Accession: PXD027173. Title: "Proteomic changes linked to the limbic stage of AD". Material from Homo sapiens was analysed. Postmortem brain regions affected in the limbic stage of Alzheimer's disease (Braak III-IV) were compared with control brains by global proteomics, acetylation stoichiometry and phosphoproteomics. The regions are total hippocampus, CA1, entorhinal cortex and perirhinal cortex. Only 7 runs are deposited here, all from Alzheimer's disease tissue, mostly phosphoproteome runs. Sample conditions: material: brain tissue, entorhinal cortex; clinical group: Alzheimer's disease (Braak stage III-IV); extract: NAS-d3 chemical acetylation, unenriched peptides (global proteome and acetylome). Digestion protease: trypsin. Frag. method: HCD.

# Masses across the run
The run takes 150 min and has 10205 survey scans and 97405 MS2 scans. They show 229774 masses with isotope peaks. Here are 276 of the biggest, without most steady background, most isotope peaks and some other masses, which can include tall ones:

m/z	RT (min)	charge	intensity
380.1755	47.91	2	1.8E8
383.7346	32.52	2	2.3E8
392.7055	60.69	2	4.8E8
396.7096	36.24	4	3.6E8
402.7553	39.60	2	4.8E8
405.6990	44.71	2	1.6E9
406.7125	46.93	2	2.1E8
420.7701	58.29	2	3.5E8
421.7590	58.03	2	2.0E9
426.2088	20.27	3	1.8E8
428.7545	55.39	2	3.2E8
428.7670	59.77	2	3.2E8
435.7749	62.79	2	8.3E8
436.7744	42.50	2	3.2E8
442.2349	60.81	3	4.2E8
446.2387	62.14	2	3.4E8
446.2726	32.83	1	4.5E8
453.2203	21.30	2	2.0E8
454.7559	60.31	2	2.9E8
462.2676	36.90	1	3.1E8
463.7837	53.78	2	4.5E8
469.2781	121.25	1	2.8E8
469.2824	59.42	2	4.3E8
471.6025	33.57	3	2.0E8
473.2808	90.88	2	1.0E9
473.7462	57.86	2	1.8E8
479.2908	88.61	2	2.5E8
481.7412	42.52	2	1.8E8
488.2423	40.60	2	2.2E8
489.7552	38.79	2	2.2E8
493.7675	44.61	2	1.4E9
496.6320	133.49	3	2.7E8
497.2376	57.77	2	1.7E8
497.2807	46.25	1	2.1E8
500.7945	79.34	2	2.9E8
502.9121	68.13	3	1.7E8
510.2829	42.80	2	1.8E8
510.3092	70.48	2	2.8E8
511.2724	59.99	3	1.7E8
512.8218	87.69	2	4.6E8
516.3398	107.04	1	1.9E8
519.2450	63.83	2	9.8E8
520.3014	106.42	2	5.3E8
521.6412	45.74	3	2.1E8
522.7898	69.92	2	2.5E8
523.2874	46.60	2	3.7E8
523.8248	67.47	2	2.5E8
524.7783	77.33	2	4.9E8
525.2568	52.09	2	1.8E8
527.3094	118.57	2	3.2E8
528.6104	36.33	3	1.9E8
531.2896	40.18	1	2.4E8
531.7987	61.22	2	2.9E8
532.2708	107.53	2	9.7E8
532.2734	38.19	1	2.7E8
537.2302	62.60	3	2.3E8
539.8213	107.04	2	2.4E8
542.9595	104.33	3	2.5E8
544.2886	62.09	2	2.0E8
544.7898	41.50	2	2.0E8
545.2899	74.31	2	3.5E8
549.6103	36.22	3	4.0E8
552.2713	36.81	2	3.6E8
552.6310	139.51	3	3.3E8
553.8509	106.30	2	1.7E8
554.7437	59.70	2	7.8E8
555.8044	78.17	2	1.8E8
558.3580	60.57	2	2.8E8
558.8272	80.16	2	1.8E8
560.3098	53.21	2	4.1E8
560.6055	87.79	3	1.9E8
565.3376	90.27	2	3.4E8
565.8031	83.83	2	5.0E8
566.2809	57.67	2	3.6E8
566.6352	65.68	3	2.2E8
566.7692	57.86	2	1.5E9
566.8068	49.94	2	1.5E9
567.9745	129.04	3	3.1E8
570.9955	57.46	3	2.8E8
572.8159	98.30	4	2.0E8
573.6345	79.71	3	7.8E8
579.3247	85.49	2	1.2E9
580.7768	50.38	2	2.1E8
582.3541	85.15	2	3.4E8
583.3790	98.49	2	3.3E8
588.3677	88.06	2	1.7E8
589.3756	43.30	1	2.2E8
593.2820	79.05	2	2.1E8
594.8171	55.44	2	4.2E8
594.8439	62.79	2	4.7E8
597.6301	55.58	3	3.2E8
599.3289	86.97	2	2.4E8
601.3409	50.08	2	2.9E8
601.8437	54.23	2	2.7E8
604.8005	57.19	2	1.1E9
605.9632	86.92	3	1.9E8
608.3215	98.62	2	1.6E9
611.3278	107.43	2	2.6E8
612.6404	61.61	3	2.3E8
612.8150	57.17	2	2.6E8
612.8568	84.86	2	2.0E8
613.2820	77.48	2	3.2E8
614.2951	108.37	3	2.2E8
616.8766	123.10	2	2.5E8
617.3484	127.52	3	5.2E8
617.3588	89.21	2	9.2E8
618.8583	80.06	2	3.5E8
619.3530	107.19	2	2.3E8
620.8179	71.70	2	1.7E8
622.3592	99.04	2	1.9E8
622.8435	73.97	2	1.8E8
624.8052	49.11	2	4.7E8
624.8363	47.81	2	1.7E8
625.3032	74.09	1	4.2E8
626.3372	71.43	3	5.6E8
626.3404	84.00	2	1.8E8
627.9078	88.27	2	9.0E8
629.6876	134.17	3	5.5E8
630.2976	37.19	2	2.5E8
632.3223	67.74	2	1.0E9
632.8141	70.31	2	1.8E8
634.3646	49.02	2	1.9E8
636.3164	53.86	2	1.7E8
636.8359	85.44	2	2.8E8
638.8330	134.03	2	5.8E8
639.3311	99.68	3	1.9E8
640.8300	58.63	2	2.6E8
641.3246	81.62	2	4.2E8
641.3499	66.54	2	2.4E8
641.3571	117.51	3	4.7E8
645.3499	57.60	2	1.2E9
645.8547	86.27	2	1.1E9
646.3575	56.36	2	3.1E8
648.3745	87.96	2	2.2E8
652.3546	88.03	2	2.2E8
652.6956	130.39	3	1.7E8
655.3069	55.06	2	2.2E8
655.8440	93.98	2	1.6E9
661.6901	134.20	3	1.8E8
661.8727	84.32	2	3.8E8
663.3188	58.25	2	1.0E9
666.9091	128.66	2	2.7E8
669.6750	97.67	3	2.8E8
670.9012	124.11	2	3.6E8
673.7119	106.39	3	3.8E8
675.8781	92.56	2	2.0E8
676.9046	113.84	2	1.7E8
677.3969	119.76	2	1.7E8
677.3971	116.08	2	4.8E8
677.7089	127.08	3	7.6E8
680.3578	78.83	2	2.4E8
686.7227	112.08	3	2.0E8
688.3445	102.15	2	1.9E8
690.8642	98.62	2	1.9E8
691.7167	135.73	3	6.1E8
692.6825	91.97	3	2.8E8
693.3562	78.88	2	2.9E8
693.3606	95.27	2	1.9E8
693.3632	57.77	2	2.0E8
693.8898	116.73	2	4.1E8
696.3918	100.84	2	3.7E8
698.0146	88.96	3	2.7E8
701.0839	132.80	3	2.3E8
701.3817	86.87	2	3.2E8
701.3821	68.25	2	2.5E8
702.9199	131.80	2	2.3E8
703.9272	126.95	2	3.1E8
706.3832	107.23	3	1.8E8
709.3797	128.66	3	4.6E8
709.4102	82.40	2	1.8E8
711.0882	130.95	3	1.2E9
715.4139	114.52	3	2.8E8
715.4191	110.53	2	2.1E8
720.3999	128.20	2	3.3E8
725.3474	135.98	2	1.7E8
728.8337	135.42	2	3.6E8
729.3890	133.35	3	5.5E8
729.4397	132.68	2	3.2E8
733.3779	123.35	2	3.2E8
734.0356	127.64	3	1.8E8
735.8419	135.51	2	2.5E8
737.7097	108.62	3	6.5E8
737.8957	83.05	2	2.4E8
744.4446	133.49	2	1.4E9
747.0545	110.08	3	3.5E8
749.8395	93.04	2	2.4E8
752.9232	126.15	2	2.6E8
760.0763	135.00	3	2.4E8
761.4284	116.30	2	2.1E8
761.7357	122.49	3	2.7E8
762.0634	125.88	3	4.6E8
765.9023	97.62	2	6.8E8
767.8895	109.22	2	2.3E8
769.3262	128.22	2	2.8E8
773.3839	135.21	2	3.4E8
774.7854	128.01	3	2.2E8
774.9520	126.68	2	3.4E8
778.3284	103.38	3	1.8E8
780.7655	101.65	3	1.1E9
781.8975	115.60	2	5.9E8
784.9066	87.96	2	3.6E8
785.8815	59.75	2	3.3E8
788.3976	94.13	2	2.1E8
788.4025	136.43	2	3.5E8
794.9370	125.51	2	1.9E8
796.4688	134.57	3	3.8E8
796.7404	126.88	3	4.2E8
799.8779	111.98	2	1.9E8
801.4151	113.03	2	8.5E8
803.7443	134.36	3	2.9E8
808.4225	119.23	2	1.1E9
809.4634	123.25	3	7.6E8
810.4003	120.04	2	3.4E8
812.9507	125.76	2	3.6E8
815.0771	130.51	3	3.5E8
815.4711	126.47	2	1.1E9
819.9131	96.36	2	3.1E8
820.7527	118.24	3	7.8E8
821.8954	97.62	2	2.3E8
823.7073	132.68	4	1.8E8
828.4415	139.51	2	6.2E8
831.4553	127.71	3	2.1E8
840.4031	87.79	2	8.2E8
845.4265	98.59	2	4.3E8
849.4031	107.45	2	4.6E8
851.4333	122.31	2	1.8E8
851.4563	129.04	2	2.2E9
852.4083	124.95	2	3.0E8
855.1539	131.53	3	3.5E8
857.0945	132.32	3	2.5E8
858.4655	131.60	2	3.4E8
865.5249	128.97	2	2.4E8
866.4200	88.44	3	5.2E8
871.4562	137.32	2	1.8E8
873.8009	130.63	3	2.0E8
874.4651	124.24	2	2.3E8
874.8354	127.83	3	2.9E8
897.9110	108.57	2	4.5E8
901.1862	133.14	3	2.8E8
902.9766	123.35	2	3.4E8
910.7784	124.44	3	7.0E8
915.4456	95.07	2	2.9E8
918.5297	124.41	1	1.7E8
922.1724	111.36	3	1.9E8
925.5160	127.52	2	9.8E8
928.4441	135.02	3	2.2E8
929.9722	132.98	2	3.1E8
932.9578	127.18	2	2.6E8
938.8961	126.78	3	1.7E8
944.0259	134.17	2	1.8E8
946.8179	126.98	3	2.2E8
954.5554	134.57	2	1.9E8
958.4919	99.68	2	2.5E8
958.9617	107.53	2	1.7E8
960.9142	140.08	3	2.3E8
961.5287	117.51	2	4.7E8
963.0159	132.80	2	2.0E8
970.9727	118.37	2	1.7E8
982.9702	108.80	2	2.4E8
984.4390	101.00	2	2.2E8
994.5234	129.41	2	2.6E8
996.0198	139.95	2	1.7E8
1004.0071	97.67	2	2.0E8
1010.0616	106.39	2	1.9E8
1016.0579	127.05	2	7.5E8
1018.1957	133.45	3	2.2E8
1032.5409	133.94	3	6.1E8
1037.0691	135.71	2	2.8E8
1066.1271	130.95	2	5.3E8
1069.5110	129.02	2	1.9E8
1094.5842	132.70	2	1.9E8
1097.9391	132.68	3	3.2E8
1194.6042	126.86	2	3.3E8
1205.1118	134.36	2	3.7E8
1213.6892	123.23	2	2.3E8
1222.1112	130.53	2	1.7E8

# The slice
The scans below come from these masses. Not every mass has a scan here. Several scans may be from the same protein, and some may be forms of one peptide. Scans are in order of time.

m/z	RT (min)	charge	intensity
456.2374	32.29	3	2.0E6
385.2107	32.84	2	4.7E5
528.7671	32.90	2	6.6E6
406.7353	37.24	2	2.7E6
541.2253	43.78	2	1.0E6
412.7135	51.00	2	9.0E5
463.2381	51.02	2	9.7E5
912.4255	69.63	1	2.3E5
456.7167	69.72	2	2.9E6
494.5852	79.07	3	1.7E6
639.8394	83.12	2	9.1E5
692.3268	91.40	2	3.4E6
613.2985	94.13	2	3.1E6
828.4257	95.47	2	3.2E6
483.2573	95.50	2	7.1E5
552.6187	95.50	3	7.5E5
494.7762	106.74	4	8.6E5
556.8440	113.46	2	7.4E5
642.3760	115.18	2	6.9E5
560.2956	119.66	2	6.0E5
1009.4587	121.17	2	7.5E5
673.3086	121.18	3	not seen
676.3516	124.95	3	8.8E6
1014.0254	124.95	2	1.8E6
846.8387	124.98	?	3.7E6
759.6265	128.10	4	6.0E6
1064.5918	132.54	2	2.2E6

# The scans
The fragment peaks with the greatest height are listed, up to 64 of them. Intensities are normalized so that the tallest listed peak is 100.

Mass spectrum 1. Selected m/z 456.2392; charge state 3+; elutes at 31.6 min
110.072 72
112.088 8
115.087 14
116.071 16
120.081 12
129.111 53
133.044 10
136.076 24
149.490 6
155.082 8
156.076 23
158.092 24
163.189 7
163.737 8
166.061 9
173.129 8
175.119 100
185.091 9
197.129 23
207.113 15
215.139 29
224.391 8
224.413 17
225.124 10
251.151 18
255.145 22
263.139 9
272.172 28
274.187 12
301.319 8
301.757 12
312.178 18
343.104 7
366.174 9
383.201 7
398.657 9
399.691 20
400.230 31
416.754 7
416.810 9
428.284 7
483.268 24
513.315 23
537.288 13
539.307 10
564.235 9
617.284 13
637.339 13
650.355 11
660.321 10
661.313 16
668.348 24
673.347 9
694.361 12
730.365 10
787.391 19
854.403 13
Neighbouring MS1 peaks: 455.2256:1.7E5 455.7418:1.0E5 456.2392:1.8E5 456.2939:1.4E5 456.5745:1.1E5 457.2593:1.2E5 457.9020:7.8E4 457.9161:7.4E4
Top hit: GTRPAPGGC[+57.0215]IQPR
Match confidence: very strong, 99%
From: Calcium/calmodulin-dependent protein kinase kinase 2 (CAMKK2, Q96RR4)
Interpreted peaks: 175.12: y1, 272.17: y2, 400.23: y3, 513.32: y4, 673.35: y5, 730.37: y6, 787.39: y7, 158.09: b3^2+, 483.27: b5, 637.34: b7, 694.36: b8, 854.40: b9, 255.15: y2-NH3, 383.20: y3-NH3, 112.09: Imm-R-NH3, 133.04: Imm-C(cam)

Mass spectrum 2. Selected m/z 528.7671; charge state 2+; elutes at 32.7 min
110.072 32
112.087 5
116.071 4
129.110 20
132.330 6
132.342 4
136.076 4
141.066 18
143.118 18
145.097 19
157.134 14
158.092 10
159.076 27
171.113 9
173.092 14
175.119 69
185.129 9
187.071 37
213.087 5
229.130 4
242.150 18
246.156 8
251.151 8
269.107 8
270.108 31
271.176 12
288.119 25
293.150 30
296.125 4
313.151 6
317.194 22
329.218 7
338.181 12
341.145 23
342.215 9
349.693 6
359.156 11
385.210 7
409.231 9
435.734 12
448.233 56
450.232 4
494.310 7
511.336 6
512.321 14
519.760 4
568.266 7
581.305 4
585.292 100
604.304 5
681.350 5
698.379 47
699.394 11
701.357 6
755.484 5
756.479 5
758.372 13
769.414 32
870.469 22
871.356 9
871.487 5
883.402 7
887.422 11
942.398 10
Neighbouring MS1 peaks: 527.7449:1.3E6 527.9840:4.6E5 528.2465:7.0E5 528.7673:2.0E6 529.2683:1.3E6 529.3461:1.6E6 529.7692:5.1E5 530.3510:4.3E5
Top hit: GETALHMAAR
Match confidence: very strong, 99%
From: Ankyrin-2 (ANK2, Q01484) (or a close relative)
Interpreted peaks: 175.12: y1, 246.16: y2, 317.19: y3, 448.23: y4, 585.29: y5, 293.15: y5^2+, 698.38: y6, 349.69: y6^2+, 769.41: y7, 385.21: y7^2+, 870.47: y8, 435.73: y8^2+, 187.07: b2, 288.12: b3, 359.16: b4, 158.09: y1-NH3, 229.13: y2-NH3, 568.27: y5-NH3, 681.35: y6-NH3, 270.11: b3-H2O, 341.15: b4-H2O, 159.08: a2, 519.76: prec-H2O^2+, 145.10: TA-CO internal, 157.13: AL-CO internal, 173.09: TA internal, 185.13: AL internal, 251.15: LH internal, 269.11: HM internal, 110.07: Imm-H, 112.09: Imm-R-NH3

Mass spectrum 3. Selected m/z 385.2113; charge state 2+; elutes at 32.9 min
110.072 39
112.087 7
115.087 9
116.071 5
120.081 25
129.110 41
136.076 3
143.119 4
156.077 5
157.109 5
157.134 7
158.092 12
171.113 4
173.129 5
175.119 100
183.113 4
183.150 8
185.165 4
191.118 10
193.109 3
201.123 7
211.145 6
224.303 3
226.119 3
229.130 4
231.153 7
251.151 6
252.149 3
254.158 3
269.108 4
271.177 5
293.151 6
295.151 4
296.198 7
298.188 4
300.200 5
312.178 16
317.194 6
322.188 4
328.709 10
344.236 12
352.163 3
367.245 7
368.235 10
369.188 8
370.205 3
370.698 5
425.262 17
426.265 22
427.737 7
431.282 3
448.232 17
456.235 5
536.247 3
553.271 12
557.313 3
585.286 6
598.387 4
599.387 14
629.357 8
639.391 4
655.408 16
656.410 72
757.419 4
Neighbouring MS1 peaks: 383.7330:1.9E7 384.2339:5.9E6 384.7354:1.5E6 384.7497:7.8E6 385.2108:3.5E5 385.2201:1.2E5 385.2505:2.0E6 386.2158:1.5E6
Relative to scan 2, this peptide measures about 287.11 Da lighter. Shared peaks include that scan's y1, y3, y4, y5 and y5^2+.
Top hit: ALHMAAR
Match confidence: strong, 85%
Lower-ranked matches: another sequence or form (very weak, 15%)
From: Ankyrin-2 (ANK2, Q01484) (or a close relative)
Interpreted peaks: 175.12: y1, 317.19: y3, 448.23: y4, 585.29: y5, 293.15: y5^2+, 322.19: b3, 157.11: y1-H2O, 158.09: y1-NH3, 229.13: y2-NH3, 157.13: a2, 110.07: Imm-H, 112.09: Imm-R-NH3

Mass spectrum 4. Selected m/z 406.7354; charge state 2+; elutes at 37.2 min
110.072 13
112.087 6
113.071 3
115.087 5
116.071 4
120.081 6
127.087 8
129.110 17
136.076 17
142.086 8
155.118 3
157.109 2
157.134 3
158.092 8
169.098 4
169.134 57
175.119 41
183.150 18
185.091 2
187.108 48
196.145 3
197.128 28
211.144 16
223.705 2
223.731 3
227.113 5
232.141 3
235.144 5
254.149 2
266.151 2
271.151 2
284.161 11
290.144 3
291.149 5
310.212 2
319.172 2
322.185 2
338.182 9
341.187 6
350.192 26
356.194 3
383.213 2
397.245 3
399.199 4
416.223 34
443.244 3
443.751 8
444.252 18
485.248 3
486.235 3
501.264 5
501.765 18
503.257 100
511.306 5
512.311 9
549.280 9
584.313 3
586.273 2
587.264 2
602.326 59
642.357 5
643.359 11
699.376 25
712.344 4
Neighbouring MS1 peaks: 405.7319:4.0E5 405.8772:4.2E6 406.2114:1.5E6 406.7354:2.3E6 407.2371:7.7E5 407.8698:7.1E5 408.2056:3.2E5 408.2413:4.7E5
Top hit: LPVSPSGR
Match confidence: very strong, 99%
From: Ankyrin-2 (ANK2, Q01484)
Interpreted peaks: 175.12: y1, 232.14: y2, 319.17: y3, 416.22: y4, 503.26: y5, 602.33: y6, 699.38: y7, 350.19: y7^2+, 211.14: b2, 310.21: b3, 397.25: b4, 157.11: y1-H2O, 158.09: y1-NH3, 399.20: y4-NH3, 485.25: y5-H2O, 486.24: y5-NH3, 584.31: y6-H2O, 341.19: y7-H2O^2+, 183.15: a2, 169.10: VS-H2O internal, 169.13: PV-CO internal, 185.09: SP internal, 187.11: VS internal, 197.13: PV internal, 266.15: PVS-H2O internal, 284.16: PVS internal, 112.09: Imm-R-NH3

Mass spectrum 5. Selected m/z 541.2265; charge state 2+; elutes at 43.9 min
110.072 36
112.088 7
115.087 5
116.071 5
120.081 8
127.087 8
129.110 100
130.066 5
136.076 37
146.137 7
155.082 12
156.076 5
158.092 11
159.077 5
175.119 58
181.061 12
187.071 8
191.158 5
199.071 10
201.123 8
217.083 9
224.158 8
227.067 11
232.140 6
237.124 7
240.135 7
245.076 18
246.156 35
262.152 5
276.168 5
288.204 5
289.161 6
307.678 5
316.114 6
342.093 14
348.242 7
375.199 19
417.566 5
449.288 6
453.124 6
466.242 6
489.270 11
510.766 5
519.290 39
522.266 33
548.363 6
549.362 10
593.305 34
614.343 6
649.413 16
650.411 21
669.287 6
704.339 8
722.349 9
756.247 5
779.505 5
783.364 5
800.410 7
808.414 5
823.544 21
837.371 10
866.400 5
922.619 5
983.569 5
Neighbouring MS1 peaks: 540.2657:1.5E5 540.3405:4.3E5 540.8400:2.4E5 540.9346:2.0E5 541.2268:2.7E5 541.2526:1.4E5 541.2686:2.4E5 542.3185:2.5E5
Top hit: EDDEAFEAR
Match confidence: very strong, 99%
From: Ankyrin-2 (ANK2, Q01484)
Interpreted peaks: 175.12: y1, 246.16: y2, 375.20: y3, 522.27: y4, 593.31: y5, 722.35: y6, 837.37: y7, 245.08: b2, 158.09: y1-NH3, 704.34: y6-H2O, 227.07: b2-H2O, 342.09: b3-H2O, 217.08: a2, 316.11: DEA internal, 112.09: Imm-R-NH3, 120.08: Imm-F

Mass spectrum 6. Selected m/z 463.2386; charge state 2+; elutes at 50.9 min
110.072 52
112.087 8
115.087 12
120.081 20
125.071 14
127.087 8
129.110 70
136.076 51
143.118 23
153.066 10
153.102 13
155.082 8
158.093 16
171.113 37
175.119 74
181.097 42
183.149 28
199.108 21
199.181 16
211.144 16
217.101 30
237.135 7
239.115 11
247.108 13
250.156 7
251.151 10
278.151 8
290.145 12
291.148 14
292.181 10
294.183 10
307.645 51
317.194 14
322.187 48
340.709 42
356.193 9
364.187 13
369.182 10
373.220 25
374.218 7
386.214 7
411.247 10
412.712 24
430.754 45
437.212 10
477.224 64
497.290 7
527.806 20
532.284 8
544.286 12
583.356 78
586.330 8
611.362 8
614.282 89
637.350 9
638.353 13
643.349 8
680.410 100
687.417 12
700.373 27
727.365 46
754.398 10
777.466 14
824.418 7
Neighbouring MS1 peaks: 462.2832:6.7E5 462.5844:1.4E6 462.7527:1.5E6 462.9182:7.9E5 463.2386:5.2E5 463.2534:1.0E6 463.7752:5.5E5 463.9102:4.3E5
Top hit: TPLHC[+57.0215]AAR
Match confidence: very strong, 99%
From: Ankyrin-2 (ANK2, Q01484) (or a close relative)
Interpreted peaks: 175.12: y1, 317.19: y3, 477.22: y4, 239.12: y4^2+, 614.28: y5, 307.65: y5^2+, 727.37: y6, 364.19: y6^2+, 824.42: y7, 412.71: y7^2+, 199.11: b2, 158.09: y1-NH3, 181.10: b2-H2O, 294.18: b3-H2O, 171.11: a2, 110.07: Imm-H, 112.09: Imm-R-NH3

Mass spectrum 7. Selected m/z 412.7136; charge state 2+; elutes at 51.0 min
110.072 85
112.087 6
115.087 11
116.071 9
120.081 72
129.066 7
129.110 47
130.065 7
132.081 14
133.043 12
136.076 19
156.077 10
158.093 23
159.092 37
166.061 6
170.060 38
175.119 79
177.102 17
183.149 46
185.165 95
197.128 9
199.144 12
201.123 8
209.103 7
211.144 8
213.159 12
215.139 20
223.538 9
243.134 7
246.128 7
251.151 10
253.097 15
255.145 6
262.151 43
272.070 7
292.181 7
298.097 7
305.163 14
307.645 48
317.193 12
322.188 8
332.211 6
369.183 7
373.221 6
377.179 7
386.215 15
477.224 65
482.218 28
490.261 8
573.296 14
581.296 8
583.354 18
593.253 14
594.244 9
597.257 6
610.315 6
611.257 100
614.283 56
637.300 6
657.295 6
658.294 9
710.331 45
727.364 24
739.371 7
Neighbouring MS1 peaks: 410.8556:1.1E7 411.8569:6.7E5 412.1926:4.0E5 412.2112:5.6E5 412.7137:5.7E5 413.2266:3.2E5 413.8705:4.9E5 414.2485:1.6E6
Compared with scan 6, this peptide measures about 101.05 Da lighter. Shared peaks include that scan's y1, y3, y4, y5, y5^2+ and y6.
Top hit: PLHC[+57.0215]AAR
Match confidence: very strong, 99%
From: Ankyrin-2 (ANK2, Q01484) (or a close relative)
Interpreted peaks: 175.12: y1, 317.19: y3, 477.22: y4, 614.28: y5, 307.65: y5^2+, 727.36: y6, 211.14: b2, 158.09: y1-NH3, 597.26: y5-NH3, 183.15: a2, 482.22: LHC[+57.0215]A internal, 110.07: Imm-H, 112.09: Imm-R-NH3, 133.04: Imm-C(cam)

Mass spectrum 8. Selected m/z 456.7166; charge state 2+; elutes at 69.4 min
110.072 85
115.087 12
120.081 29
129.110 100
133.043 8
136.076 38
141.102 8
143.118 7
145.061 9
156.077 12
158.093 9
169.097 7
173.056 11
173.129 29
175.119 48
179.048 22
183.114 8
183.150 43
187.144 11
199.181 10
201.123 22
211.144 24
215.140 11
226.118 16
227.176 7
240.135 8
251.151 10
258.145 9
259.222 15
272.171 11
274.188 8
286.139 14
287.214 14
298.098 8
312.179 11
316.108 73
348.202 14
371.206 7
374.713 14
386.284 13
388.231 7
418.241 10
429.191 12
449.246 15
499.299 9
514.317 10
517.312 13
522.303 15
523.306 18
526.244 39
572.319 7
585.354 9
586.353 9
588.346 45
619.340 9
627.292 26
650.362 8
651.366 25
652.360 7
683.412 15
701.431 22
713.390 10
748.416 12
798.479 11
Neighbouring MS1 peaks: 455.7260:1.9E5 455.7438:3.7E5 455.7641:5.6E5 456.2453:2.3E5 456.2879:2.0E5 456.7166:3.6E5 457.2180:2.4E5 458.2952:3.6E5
Top hit: DGLTPLHC[+57.0215]
Match confidence: very strong, 99%
From: Ankyrin-2 (ANK2, Q01484) (or a close relative)
Interpreted peaks: 179.05: y1, 316.11: y2, 429.19: y3, 526.24: y4, 627.29: y5, 173.06: b2, 286.14: b3, 298.10: y2-H2O, 145.06: a2, 258.15: a3, 348.20: PLH internal, 110.07: Imm-H, 133.04: Imm-C(cam)

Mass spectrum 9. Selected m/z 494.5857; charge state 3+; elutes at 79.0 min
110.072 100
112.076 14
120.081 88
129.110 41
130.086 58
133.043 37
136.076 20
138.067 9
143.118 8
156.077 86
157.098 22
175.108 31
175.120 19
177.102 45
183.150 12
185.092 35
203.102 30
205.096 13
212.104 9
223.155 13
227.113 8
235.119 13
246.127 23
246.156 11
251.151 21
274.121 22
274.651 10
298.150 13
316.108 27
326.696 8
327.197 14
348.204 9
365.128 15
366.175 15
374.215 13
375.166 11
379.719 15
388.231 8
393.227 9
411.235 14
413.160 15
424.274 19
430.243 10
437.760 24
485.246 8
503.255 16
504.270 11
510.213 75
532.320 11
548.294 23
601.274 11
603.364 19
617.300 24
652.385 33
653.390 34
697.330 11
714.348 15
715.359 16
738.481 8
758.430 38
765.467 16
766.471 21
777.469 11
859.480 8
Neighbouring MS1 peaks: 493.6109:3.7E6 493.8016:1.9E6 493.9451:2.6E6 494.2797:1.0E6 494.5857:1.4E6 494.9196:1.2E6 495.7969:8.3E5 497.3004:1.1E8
Top hit: TTESGFTPLHIAAH
Match confidence: very strong, 99%
From: Ankyrin-2 (ANK2, Q01484)
Interpreted peaks: 156.08: y1, 227.11: y2, 298.15: y3, 411.24: y4, 548.29: y5, 274.65: y5^2+, 758.43: y7, 379.72: y7^2+, 859.48: y8, 430.24: y8^2+, 203.10: b2, 138.07: y1-H2O, 393.23: y4-H2O, 185.09: b2-H2O, 175.11: a2, 348.20: PLH internal, 532.32: PLHIA internal, 603.36: PLHIAA internal, 110.07: Imm-H, 120.08: Imm-F

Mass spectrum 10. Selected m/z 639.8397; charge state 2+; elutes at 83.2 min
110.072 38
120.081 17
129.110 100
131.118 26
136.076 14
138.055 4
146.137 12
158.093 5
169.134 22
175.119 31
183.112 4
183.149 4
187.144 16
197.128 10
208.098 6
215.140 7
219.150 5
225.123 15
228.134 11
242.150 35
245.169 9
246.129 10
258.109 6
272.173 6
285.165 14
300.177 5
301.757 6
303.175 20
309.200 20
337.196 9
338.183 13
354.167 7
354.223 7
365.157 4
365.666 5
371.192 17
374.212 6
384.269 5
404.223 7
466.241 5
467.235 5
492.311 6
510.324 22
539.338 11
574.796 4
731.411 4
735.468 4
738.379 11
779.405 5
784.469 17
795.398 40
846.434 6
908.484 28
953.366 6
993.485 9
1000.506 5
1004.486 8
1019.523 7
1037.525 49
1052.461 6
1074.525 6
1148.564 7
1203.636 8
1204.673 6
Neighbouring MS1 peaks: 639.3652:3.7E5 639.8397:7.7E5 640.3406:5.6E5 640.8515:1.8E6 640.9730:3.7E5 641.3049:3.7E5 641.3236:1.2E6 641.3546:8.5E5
Top hit: LQELGGTLEYR
Match confidence: very strong, 99%
From: Thiamine-triphosphatase (THTPA, Q9BU02)
Interpreted peaks: 175.12: y1, 338.18: y2, 738.38: y6, 795.40: y7, 908.48: y8, 1037.53: y9, 242.15: b2, 371.19: b3, 158.09: y1-NH3, 1019.52: y9-H2O, 1148.56: y10-NH3, 225.12: b2-NH3, 354.17: b3-NH3, 228.13: LGG internal, 136.08: Imm-Y

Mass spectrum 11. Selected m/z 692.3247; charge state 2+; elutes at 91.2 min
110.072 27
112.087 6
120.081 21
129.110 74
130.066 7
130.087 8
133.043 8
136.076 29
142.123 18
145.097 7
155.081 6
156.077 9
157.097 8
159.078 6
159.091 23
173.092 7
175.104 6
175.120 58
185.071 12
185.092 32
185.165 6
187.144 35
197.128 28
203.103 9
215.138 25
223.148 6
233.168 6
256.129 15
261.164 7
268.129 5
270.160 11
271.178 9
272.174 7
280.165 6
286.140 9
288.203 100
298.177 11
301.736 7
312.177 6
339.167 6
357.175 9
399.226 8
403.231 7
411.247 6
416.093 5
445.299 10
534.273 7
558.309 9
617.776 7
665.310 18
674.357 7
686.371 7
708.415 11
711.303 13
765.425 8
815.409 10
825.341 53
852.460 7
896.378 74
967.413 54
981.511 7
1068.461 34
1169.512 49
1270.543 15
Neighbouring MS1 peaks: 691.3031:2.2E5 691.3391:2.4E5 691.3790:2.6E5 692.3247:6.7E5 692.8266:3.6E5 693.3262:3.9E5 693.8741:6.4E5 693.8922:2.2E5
Top hit: ITTTAAC[+57.0215]MMDLR
Match confidence: very strong, 99%
From: Gamma-aminobutyric acid receptor subunit beta-3 (GABRB3, P28472) (or a close relative)
Interpreted peaks: 175.12: y1, 288.20: y2, 403.23: y3, 534.27: y4, 665.31: y5, 825.34: y6, 896.38: y7, 967.41: y8, 1068.46: y9, 1169.51: y10, 1270.54: y11, 215.14: b2, 271.18: y2-NH3, 197.13: b2-H2O, 298.18: b3-H2O, 399.23: b4-H2O, 187.14: a2, 145.10: TA-CO internal, 155.08: TA-H2O internal, 173.09: TA internal, 185.09: TT-H2O internal, 203.10: TT internal, 112.09: Imm-R-NH3, 133.04: Imm-C(cam)

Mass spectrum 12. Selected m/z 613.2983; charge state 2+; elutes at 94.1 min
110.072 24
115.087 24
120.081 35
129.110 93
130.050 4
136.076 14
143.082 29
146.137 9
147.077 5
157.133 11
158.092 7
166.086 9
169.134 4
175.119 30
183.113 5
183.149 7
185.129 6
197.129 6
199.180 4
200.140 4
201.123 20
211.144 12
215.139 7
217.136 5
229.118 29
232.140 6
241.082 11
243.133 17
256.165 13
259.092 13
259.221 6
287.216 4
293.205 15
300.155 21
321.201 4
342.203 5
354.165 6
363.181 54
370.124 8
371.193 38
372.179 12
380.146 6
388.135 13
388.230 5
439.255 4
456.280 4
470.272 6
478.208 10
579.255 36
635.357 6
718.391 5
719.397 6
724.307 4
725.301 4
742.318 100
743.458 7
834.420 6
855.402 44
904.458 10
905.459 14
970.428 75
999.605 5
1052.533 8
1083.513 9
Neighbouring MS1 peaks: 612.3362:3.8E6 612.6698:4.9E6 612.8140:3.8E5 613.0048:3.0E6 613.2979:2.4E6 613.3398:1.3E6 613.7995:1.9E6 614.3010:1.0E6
Top hit: AAIDIYTDMGR
Match confidence: very strong, 99%
From: Beta-soluble NSF attachment protein (NAPB, Q9H115)
Interpreted peaks: 175.12: y1, 232.14: y2, 363.18: y3, 478.21: y4, 579.26: y5, 742.32: y6, 855.40: y7, 970.43: y8, 1083.51: y9, 143.08: b2, 256.17: b3, 371.19: b4, 158.09: y1-NH3, 724.31: y6-H2O, 115.09: a2, 157.13: AI-CO internal, 185.13: AI internal, 201.12: ID-CO internal, 229.12: ID internal, 300.16: AID internal, 342.20: IDI internal, 380.15: YTD internal, 136.08: Imm-Y

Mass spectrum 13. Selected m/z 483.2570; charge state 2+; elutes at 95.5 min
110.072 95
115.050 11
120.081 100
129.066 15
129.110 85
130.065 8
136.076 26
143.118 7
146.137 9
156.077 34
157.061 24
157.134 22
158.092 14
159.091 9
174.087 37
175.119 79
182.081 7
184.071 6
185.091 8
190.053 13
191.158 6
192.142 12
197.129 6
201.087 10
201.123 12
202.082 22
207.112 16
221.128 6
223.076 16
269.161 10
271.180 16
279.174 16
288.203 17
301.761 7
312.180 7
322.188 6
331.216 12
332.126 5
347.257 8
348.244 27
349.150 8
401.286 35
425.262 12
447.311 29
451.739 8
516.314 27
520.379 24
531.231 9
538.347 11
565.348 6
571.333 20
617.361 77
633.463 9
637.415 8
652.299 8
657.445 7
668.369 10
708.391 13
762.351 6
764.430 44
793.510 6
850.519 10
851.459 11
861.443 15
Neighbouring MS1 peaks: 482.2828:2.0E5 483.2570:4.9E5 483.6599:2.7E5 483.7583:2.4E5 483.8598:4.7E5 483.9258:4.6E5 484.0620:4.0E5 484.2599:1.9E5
Top hit: NSFTDILR
Match confidence: very strong, 99%
From: Clavesin-1 (CLVS1, Q8IUQ0)
Interpreted peaks: 175.12: y1, 288.20: y2, 401.29: y3, 516.31: y4, 617.36: y5, 764.43: y6, 851.46: y7, 202.08: b2, 349.15: b3, 158.09: y1-NH3, 184.07: b2-H2O, 332.13: b3-NH3, 174.09: a2, 120.08: Imm-F
Probably mixed in: NSPDWGGVVILHR [z=3] - 312.18: y2, 425.26: y3, 538.35: y4, 637.42: y5, 850.52: y8

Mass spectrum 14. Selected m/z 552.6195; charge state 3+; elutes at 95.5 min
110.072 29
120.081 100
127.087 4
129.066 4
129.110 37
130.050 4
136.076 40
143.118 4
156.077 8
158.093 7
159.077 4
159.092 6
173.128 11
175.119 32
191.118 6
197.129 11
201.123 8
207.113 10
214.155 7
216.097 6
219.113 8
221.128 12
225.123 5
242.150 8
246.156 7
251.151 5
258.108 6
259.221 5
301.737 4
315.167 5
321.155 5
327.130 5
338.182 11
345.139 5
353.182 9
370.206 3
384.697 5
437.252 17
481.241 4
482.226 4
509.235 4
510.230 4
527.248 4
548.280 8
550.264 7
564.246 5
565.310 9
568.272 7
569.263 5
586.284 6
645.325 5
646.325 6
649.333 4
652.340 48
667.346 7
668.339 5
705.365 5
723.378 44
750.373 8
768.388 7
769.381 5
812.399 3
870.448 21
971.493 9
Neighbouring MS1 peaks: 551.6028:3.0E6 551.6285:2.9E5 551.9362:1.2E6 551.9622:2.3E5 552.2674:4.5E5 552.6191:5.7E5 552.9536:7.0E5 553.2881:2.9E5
Top hit: QIQESVTFASQVYR
Match confidence: very strong, 99%
From: Ankyrin-2 (ANK2, Q01484)
Interpreted peaks: 175.12: y1, 338.18: y2, 437.25: y3, 565.31: y4, 652.34: y5, 723.38: y6, 870.45: y7, 971.49: y8, 242.15: b2, 370.21: b3, 586.28: b5, 158.09: y1-NH3, 321.16: y2-NH3, 548.28: y4-NH3, 705.37: y6-H2O, 225.12: b2-NH3, 353.18: b3-NH3, 481.24: b4-H2O, 482.23: b4-NH3, 568.27: b5-H2O, 569.26: b5-NH3, 667.35: b6-H2O, 768.39: b7-H2O, 769.38: b7-NH3, 214.16: a2, 159.08: AS internal, 173.13: VT-CO internal, 191.12: FA-CO internal, 201.12: VT internal, 216.10: SQ internal, 219.11: FA internal, 258.11: QE internal, 315.17: SQV internal, 327.13: QES-H2O internal, 345.14: QES internal, 120.08: Imm-F, 136.08: Imm-Y

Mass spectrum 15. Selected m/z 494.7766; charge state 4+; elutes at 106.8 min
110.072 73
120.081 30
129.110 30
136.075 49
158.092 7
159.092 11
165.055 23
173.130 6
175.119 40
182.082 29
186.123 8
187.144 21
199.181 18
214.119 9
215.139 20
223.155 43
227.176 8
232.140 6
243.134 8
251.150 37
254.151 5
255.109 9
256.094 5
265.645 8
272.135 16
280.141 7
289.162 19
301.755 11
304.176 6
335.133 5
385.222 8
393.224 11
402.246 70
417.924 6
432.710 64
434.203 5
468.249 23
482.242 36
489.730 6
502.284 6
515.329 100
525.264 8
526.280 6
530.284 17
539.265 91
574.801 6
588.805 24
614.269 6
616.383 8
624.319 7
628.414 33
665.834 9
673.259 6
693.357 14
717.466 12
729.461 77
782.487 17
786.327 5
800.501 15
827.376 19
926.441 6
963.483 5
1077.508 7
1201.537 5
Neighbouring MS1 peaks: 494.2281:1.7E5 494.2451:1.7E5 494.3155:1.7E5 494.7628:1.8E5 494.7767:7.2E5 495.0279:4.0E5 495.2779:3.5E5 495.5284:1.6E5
Top hit: HIAAHYGNVNVATLLLNR
Match confidence: very strong, 99%
From: Ankyrin-2 (ANK2, Q01484)
Interpreted peaks: 175.12: y1, 289.16: y2, 402.25: y3, 515.33: y4, 628.41: y5, 729.46: y6, 800.50: y7, 251.15: b2, 393.22: b4, 530.28: b5, 265.65: b5^2+, 432.71: b8^2+, 963.48: b9, 482.24: b9^2+, 539.27: b10^2+, 588.81: b11^2+, 624.32: b12^2+, 158.09: y1-NH3, 272.14: y2-NH3, 385.22: y3-NH3, 782.49: y7-H2O, 304.18: b3-H2O, 665.83: b13-H2O^2+, 223.16: a2, 186.12: NV-CO internal, 187.14: TL-CO internal, 199.18: LL-CO internal, 214.12: NV internal, 215.14: TL internal, 227.18: LL internal, 280.14: AAH internal, 335.13: YGN internal, 434.20: YGNV internal, 110.07: Imm-H, 136.08: Imm-Y

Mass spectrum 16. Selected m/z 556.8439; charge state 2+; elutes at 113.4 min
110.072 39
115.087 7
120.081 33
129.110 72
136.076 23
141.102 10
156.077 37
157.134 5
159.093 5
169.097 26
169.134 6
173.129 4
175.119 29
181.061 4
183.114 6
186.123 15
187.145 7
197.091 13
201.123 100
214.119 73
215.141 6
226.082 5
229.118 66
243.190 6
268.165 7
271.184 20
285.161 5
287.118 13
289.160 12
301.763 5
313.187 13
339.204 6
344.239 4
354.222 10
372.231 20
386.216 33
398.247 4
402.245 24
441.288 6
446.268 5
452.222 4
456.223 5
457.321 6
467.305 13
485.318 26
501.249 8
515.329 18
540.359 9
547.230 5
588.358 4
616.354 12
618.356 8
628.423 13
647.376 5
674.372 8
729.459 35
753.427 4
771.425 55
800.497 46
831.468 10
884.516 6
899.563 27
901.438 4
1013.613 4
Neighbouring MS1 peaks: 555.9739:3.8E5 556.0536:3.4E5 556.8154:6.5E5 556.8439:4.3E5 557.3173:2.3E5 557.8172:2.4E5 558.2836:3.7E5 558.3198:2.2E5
Relative to scan 15, this peptide measures about 863.40 Da lighter. The peaks in common include scan 15's y1, y2, y3, y4, y6 and y7.
Top hit: VNVATLLLNR
Match confidence: very strong, 99%
From: Ankyrin-2 (ANK2, Q01484)
Interpreted peaks: 175.12: y1, 289.16: y2, 402.25: y3, 515.33: y4, 729.46: y6, 800.50: y7, 899.56: y8, 1013.61: y9, 214.12: b2, 313.19: b3, 441.29: y8-H2O^2+, 197.09: b2-NH3, 186.12: a2

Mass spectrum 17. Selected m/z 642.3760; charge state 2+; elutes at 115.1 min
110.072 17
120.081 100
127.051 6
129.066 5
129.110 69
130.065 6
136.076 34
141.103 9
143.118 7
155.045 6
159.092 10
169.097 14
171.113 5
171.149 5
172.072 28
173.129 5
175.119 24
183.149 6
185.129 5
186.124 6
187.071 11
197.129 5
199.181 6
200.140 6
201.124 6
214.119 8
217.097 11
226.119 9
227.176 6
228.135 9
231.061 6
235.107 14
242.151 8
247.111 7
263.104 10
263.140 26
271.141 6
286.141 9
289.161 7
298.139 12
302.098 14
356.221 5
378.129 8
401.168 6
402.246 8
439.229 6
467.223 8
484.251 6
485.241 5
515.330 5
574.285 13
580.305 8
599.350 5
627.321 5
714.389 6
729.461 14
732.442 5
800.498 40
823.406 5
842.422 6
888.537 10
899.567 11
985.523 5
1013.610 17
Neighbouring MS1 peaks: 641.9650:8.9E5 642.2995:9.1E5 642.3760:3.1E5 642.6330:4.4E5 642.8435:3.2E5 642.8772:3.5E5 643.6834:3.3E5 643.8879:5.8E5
Compared with scan 16, this peptide measures about 171.06 Da heavier. Shared peaks include that scan's y1, y2, y3, y4, y6, y7, y8 and y9. Shifted by that mass: that scan's b3 to 484.25 (b5 here).
Top hit: GNVNVATLLLNR
Match confidence: very strong, 99%
From: Ankyrin-2 (ANK2, Q01484)
Interpreted peaks: 175.12: y1, 289.16: y2, 402.25: y3, 515.33: y4, 729.46: y6, 800.50: y7, 899.57: y8, 1013.61: y9, 172.07: b2, 271.14: b3, 484.25: b5, 155.05: b2-NH3, 467.22: b5-NH3

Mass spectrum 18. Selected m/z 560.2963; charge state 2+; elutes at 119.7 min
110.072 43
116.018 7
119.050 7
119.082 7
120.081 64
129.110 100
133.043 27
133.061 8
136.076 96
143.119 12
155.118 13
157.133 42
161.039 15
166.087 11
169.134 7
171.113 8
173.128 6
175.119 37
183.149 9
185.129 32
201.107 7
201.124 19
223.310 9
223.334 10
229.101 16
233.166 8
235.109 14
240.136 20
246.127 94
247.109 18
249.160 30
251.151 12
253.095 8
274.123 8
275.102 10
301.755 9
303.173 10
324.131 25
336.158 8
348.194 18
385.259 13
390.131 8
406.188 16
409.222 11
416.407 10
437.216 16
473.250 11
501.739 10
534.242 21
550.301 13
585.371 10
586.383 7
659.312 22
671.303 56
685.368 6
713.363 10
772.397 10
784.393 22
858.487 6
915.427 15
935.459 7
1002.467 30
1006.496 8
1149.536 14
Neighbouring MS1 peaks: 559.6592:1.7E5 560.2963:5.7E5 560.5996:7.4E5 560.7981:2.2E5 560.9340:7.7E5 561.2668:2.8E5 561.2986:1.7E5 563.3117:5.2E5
Top hit: LAYIADHLGF
Match confidence: strong, 95%
From: Ankyrin-2 (ANK2, Q01484)
Interpreted peaks: 166.09: y1, 473.25: y4, 659.31: y6, 772.40: y7, 935.46: y8, 1006.50: y9, 185.13: b2, 348.19: b3, 784.39: b7, 157.13: a2, 324.13: ADH internal, 437.22: IADH internal, 110.07: Imm-H, 120.08: Imm-F, 136.08: Imm-Y

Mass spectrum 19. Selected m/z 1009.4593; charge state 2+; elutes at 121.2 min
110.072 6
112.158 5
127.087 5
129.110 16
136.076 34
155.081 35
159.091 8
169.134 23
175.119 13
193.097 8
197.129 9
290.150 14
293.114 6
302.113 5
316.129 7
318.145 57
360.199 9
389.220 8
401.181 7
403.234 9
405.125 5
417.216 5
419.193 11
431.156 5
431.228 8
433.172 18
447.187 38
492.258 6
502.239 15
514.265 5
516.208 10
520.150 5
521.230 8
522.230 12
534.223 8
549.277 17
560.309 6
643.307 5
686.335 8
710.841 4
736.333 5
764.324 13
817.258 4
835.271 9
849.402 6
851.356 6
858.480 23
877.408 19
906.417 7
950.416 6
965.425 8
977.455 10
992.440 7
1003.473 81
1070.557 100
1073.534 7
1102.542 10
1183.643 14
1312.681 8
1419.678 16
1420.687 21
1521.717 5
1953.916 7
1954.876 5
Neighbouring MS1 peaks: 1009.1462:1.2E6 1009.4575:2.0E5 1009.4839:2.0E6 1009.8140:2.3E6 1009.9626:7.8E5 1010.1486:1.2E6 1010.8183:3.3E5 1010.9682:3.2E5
Top hit: DSSDDWEIPDGQITVGQR
Match confidence: very strong, 99%
From: Serine/threonine-protein kinase B-raf (BRAF, P15056)
Interpreted peaks: 175.12: y1, 360.20: y3, 560.31: y5, 858.48: y8, 1070.56: y10, 1183.64: y11, 1312.68: y12, 405.13: b4, 520.15: b5, 835.27: b7, 817.26: b7-H2O, 431.16: DWE internal, 159.09: Imm-W

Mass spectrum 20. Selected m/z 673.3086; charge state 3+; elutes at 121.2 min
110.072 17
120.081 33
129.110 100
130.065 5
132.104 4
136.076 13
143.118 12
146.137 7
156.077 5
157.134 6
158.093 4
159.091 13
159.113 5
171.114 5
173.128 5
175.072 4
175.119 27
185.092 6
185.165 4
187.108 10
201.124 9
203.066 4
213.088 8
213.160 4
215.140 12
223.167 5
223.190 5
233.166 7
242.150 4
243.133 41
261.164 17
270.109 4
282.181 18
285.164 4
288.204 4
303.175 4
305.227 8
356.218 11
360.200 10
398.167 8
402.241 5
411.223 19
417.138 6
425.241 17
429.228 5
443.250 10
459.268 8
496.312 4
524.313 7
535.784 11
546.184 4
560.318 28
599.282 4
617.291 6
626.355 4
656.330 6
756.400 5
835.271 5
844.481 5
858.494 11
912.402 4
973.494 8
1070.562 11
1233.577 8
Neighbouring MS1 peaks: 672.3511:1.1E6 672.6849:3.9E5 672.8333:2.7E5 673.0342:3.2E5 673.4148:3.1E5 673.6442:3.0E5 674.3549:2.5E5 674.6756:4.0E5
The same neutral mass as scan 19, in a different charge state and at about the same time. Recurring here: scan 19's b7, y1, y3, y5 and y10.
Top hit: DSSDDWEIPDGQITVGQR
Match confidence: very strong, 99%
From: Serine/threonine-protein kinase B-raf (BRAF, P15056)
Interpreted peaks: 175.12: y1, 303.18: y2, 360.20: y3, 459.27: y4, 560.32: y5, 973.49: y9, 1070.56: y10, 535.78: y10^2+, 203.07: b2, 835.27: b7, 158.09: y1-NH3, 175.07: a2, 270.11: PDG internal, 398.17: PDGQ internal, 417.14: DDW internal, 546.18: DDWE internal, 159.09: Imm-W

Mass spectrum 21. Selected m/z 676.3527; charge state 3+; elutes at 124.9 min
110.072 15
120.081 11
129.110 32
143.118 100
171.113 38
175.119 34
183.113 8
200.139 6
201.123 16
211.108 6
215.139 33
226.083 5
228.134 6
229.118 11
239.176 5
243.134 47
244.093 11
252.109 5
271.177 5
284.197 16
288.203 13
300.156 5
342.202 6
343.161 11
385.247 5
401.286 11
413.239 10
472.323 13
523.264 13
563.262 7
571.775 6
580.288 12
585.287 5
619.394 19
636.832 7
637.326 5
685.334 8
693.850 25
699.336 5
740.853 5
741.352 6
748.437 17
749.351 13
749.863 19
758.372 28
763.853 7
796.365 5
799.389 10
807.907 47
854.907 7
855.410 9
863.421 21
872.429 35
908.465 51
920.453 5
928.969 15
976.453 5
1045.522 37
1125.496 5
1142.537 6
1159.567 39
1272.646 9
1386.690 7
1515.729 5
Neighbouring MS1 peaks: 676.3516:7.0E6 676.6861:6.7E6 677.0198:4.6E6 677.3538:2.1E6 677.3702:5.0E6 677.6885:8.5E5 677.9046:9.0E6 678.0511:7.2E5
Top hit: GIIEVENLNHC[+57.0215]EFALLR
Match confidence: very strong, 99%
From: Neuronal-specific septin-3 (SEPTIN3, Q9UH03)
Interpreted peaks: 175.12: y1, 288.20: y2, 401.29: y3, 472.32: y4, 619.39: y5, 748.44: y6, 908.47: y7, 1045.52: y8, 523.26: y8^2+, 1159.57: y9, 580.29: y9^2+, 1272.65: y10, 636.83: y10^2+, 1386.69: y11, 693.85: y11^2+, 1515.73: y12, 758.37: y12^2+, 807.91: y13^2+, 872.43: y14^2+, 928.97: y15^2+, 171.11: b2, 284.20: b3, 413.24: b4, 271.18: y2-NH3, 1142.54: y9-NH3, 571.78: y9-NH3^2+, 685.33: y11-NH3^2+, 749.86: y12-NH3^2+, 799.39: y13-NH3^2+, 863.42: y14-H2O^2+, 920.45: y15-NH3^2+, 143.12: a2, 385.25: a4, 200.14: NL-CO internal, 201.12: EV-CO internal, 211.11: EV-H2O internal, 215.14: IE-CO internal, 226.08: EN-H2O internal, 228.13: NL internal, 229.12: EV internal, 243.13: IE internal, 244.09: EN internal, 252.11: NH internal, 342.20: IEV internal, 343.16: VEN internal, 110.07: Imm-H, 120.08: Imm-F

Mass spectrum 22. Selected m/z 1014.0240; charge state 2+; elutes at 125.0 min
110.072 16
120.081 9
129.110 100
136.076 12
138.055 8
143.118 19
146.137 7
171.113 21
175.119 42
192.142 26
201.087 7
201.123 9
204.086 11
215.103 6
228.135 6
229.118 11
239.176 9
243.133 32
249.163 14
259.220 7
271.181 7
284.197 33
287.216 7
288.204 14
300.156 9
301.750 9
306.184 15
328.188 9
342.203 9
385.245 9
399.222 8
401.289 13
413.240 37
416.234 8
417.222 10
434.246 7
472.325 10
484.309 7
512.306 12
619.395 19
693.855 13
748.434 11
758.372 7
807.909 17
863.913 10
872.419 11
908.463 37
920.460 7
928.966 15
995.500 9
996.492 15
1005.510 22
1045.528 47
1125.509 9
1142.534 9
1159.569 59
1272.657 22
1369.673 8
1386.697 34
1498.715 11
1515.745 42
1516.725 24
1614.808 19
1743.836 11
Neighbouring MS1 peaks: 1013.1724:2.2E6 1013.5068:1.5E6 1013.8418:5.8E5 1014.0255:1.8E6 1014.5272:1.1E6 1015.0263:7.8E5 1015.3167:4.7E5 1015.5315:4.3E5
Same neutral mass as scan 21, at another charge and at about the same time. Recurring here: scan 21's y10, y11, y11^2+, y12, y12^2+, y13^2+, y14^2+ and y15^2+.
Top hit: GIIEVENLNHC[+57.0215]EFALLR
Match confidence: very strong, 99%
From: Neuronal-specific septin-3 (SEPTIN3, Q9UH03)
Interpreted peaks: 175.12: y1, 288.20: y2, 401.29: y3, 472.33: y4, 619.40: y5, 748.43: y6, 908.46: y7, 1045.53: y8, 1159.57: y9, 1272.66: y10, 1386.70: y11, 693.86: y11^2+, 1515.75: y12, 758.37: y12^2+, 1614.81: y13, 807.91: y13^2+, 1743.84: y14, 872.42: y14^2+, 928.97: y15^2+, 171.11: b2, 284.20: b3, 413.24: b4, 512.31: b5, 271.18: y2-NH3, 1142.53: y9-NH3, 1369.67: y11-NH3, 1498.72: y12-NH3, 863.91: y14-NH3^2+, 920.46: y15-NH3^2+, 143.12: a2, 385.25: a4, 1005.51: prec-NH3^2+, 201.12: EV-CO internal, 228.14: NL internal, 229.12: EV internal, 243.13: IE internal, 342.20: IEV internal, 110.07: Imm-H, 120.08: Imm-F

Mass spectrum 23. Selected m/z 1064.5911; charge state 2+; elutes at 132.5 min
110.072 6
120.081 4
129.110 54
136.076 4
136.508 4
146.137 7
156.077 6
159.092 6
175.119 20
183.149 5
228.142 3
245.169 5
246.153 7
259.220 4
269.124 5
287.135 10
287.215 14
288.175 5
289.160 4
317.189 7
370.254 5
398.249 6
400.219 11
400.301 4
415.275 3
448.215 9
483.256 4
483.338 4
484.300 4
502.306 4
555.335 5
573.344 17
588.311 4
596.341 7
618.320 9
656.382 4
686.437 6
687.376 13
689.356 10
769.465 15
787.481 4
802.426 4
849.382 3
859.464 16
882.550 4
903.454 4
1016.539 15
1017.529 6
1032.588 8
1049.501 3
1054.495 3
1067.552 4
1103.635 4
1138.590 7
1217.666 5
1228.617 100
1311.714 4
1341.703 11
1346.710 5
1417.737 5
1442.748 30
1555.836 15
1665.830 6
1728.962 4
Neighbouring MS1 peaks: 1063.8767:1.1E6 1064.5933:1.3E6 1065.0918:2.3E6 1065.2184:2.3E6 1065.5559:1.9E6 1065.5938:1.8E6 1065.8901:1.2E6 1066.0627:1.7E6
Top hit: SSQ[+0.9840]LKIKIPDLTDVNAIDR via the M+1 peak
Match confidence: weak, 55%
Lower-ranked matches: another sequence or form (weak, 45%)
From: Gamma-aminobutyric acid receptor subunit beta-3 (GABRB3, P28472), if the peptide is right
Interpreted peaks: 175.12: y1, 588.31: y5, 687.38: y6, 903.45: y8, 1016.54: y9, 1228.62: y11, 1341.70: y12

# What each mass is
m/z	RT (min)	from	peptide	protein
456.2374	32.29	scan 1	GTRPAPGGC[+57.0215]IQPR	CAMKK2
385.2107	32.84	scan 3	ALHMAAR	ANK2 (or a close relative)
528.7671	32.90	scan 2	GETALHMAAR	ANK2 (or a close relative)
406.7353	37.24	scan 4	LPVSPSGR	ANK2
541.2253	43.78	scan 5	EDDEAFEAR	ANK2
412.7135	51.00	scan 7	PLHC[+57.0215]AAR	ANK2 (or a close relative)
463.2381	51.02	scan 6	TPLHC[+57.0215]AAR	ANK2 (or a close relative)
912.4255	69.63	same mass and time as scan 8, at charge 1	DGLTPLHC[+57.0215]	ANK2 (or a close relative)
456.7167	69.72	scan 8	DGLTPLHC[+57.0215]	ANK2 (or a close relative)
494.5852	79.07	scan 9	TTESGFTPLHIAAH	ANK2
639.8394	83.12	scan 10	LQELGGTLEYR	THTPA
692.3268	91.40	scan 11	ITTTAAC[+57.0215]MMDLR	GABRB3 (or a close relative)
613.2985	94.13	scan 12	AAIDIYTDMGR	NAPB
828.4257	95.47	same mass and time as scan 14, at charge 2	QIQESVTFASQVYR	ANK2
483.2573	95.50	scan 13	NSFTDILR	CLVS1
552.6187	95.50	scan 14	QIQESVTFASQVYR	ANK2
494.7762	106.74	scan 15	HIAAHYGNVNVATLLLNR	ANK2
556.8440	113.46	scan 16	VNVATLLLNR	ANK2
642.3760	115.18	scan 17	GNVNVATLLLNR	ANK2
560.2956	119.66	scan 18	LAYIADHLGF	ANK2
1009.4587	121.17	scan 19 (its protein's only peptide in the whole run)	DSSDDWEIPDGQITVGQR	BRAF (rests on one peptide)
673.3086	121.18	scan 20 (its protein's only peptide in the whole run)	DSSDDWEIPDGQITVGQR	BRAF (rests on one peptide)
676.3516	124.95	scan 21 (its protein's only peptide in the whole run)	GIIEVENLNHC[+57.0215]EFALLR	SEPTIN3 (rests on one peptide)
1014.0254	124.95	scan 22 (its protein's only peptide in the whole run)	GIIEVENLNHC[+57.0215]EFALLR	SEPTIN3 (rests on one peptide)
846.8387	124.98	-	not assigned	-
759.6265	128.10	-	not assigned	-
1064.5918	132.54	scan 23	SSQ[+0.9840]LKIKIPDLTDVNAIDR via the M+1 peak (uncertain)	GABRB3, if the peptide is right

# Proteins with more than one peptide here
- Scans 2, 3, 4, 5, 6, 7, 8, 9, 14, 15, 16, 17 and 18: 13 peptides of Ankyrin-2 (ANK2, Q01484). These scans cover residues 229-255, 298-308, 464-473, 1306-1319, 1937-1944, 3050-3058 and 3573-3582 of its 3957 residues. 5 of the peptides could also come from a close relative.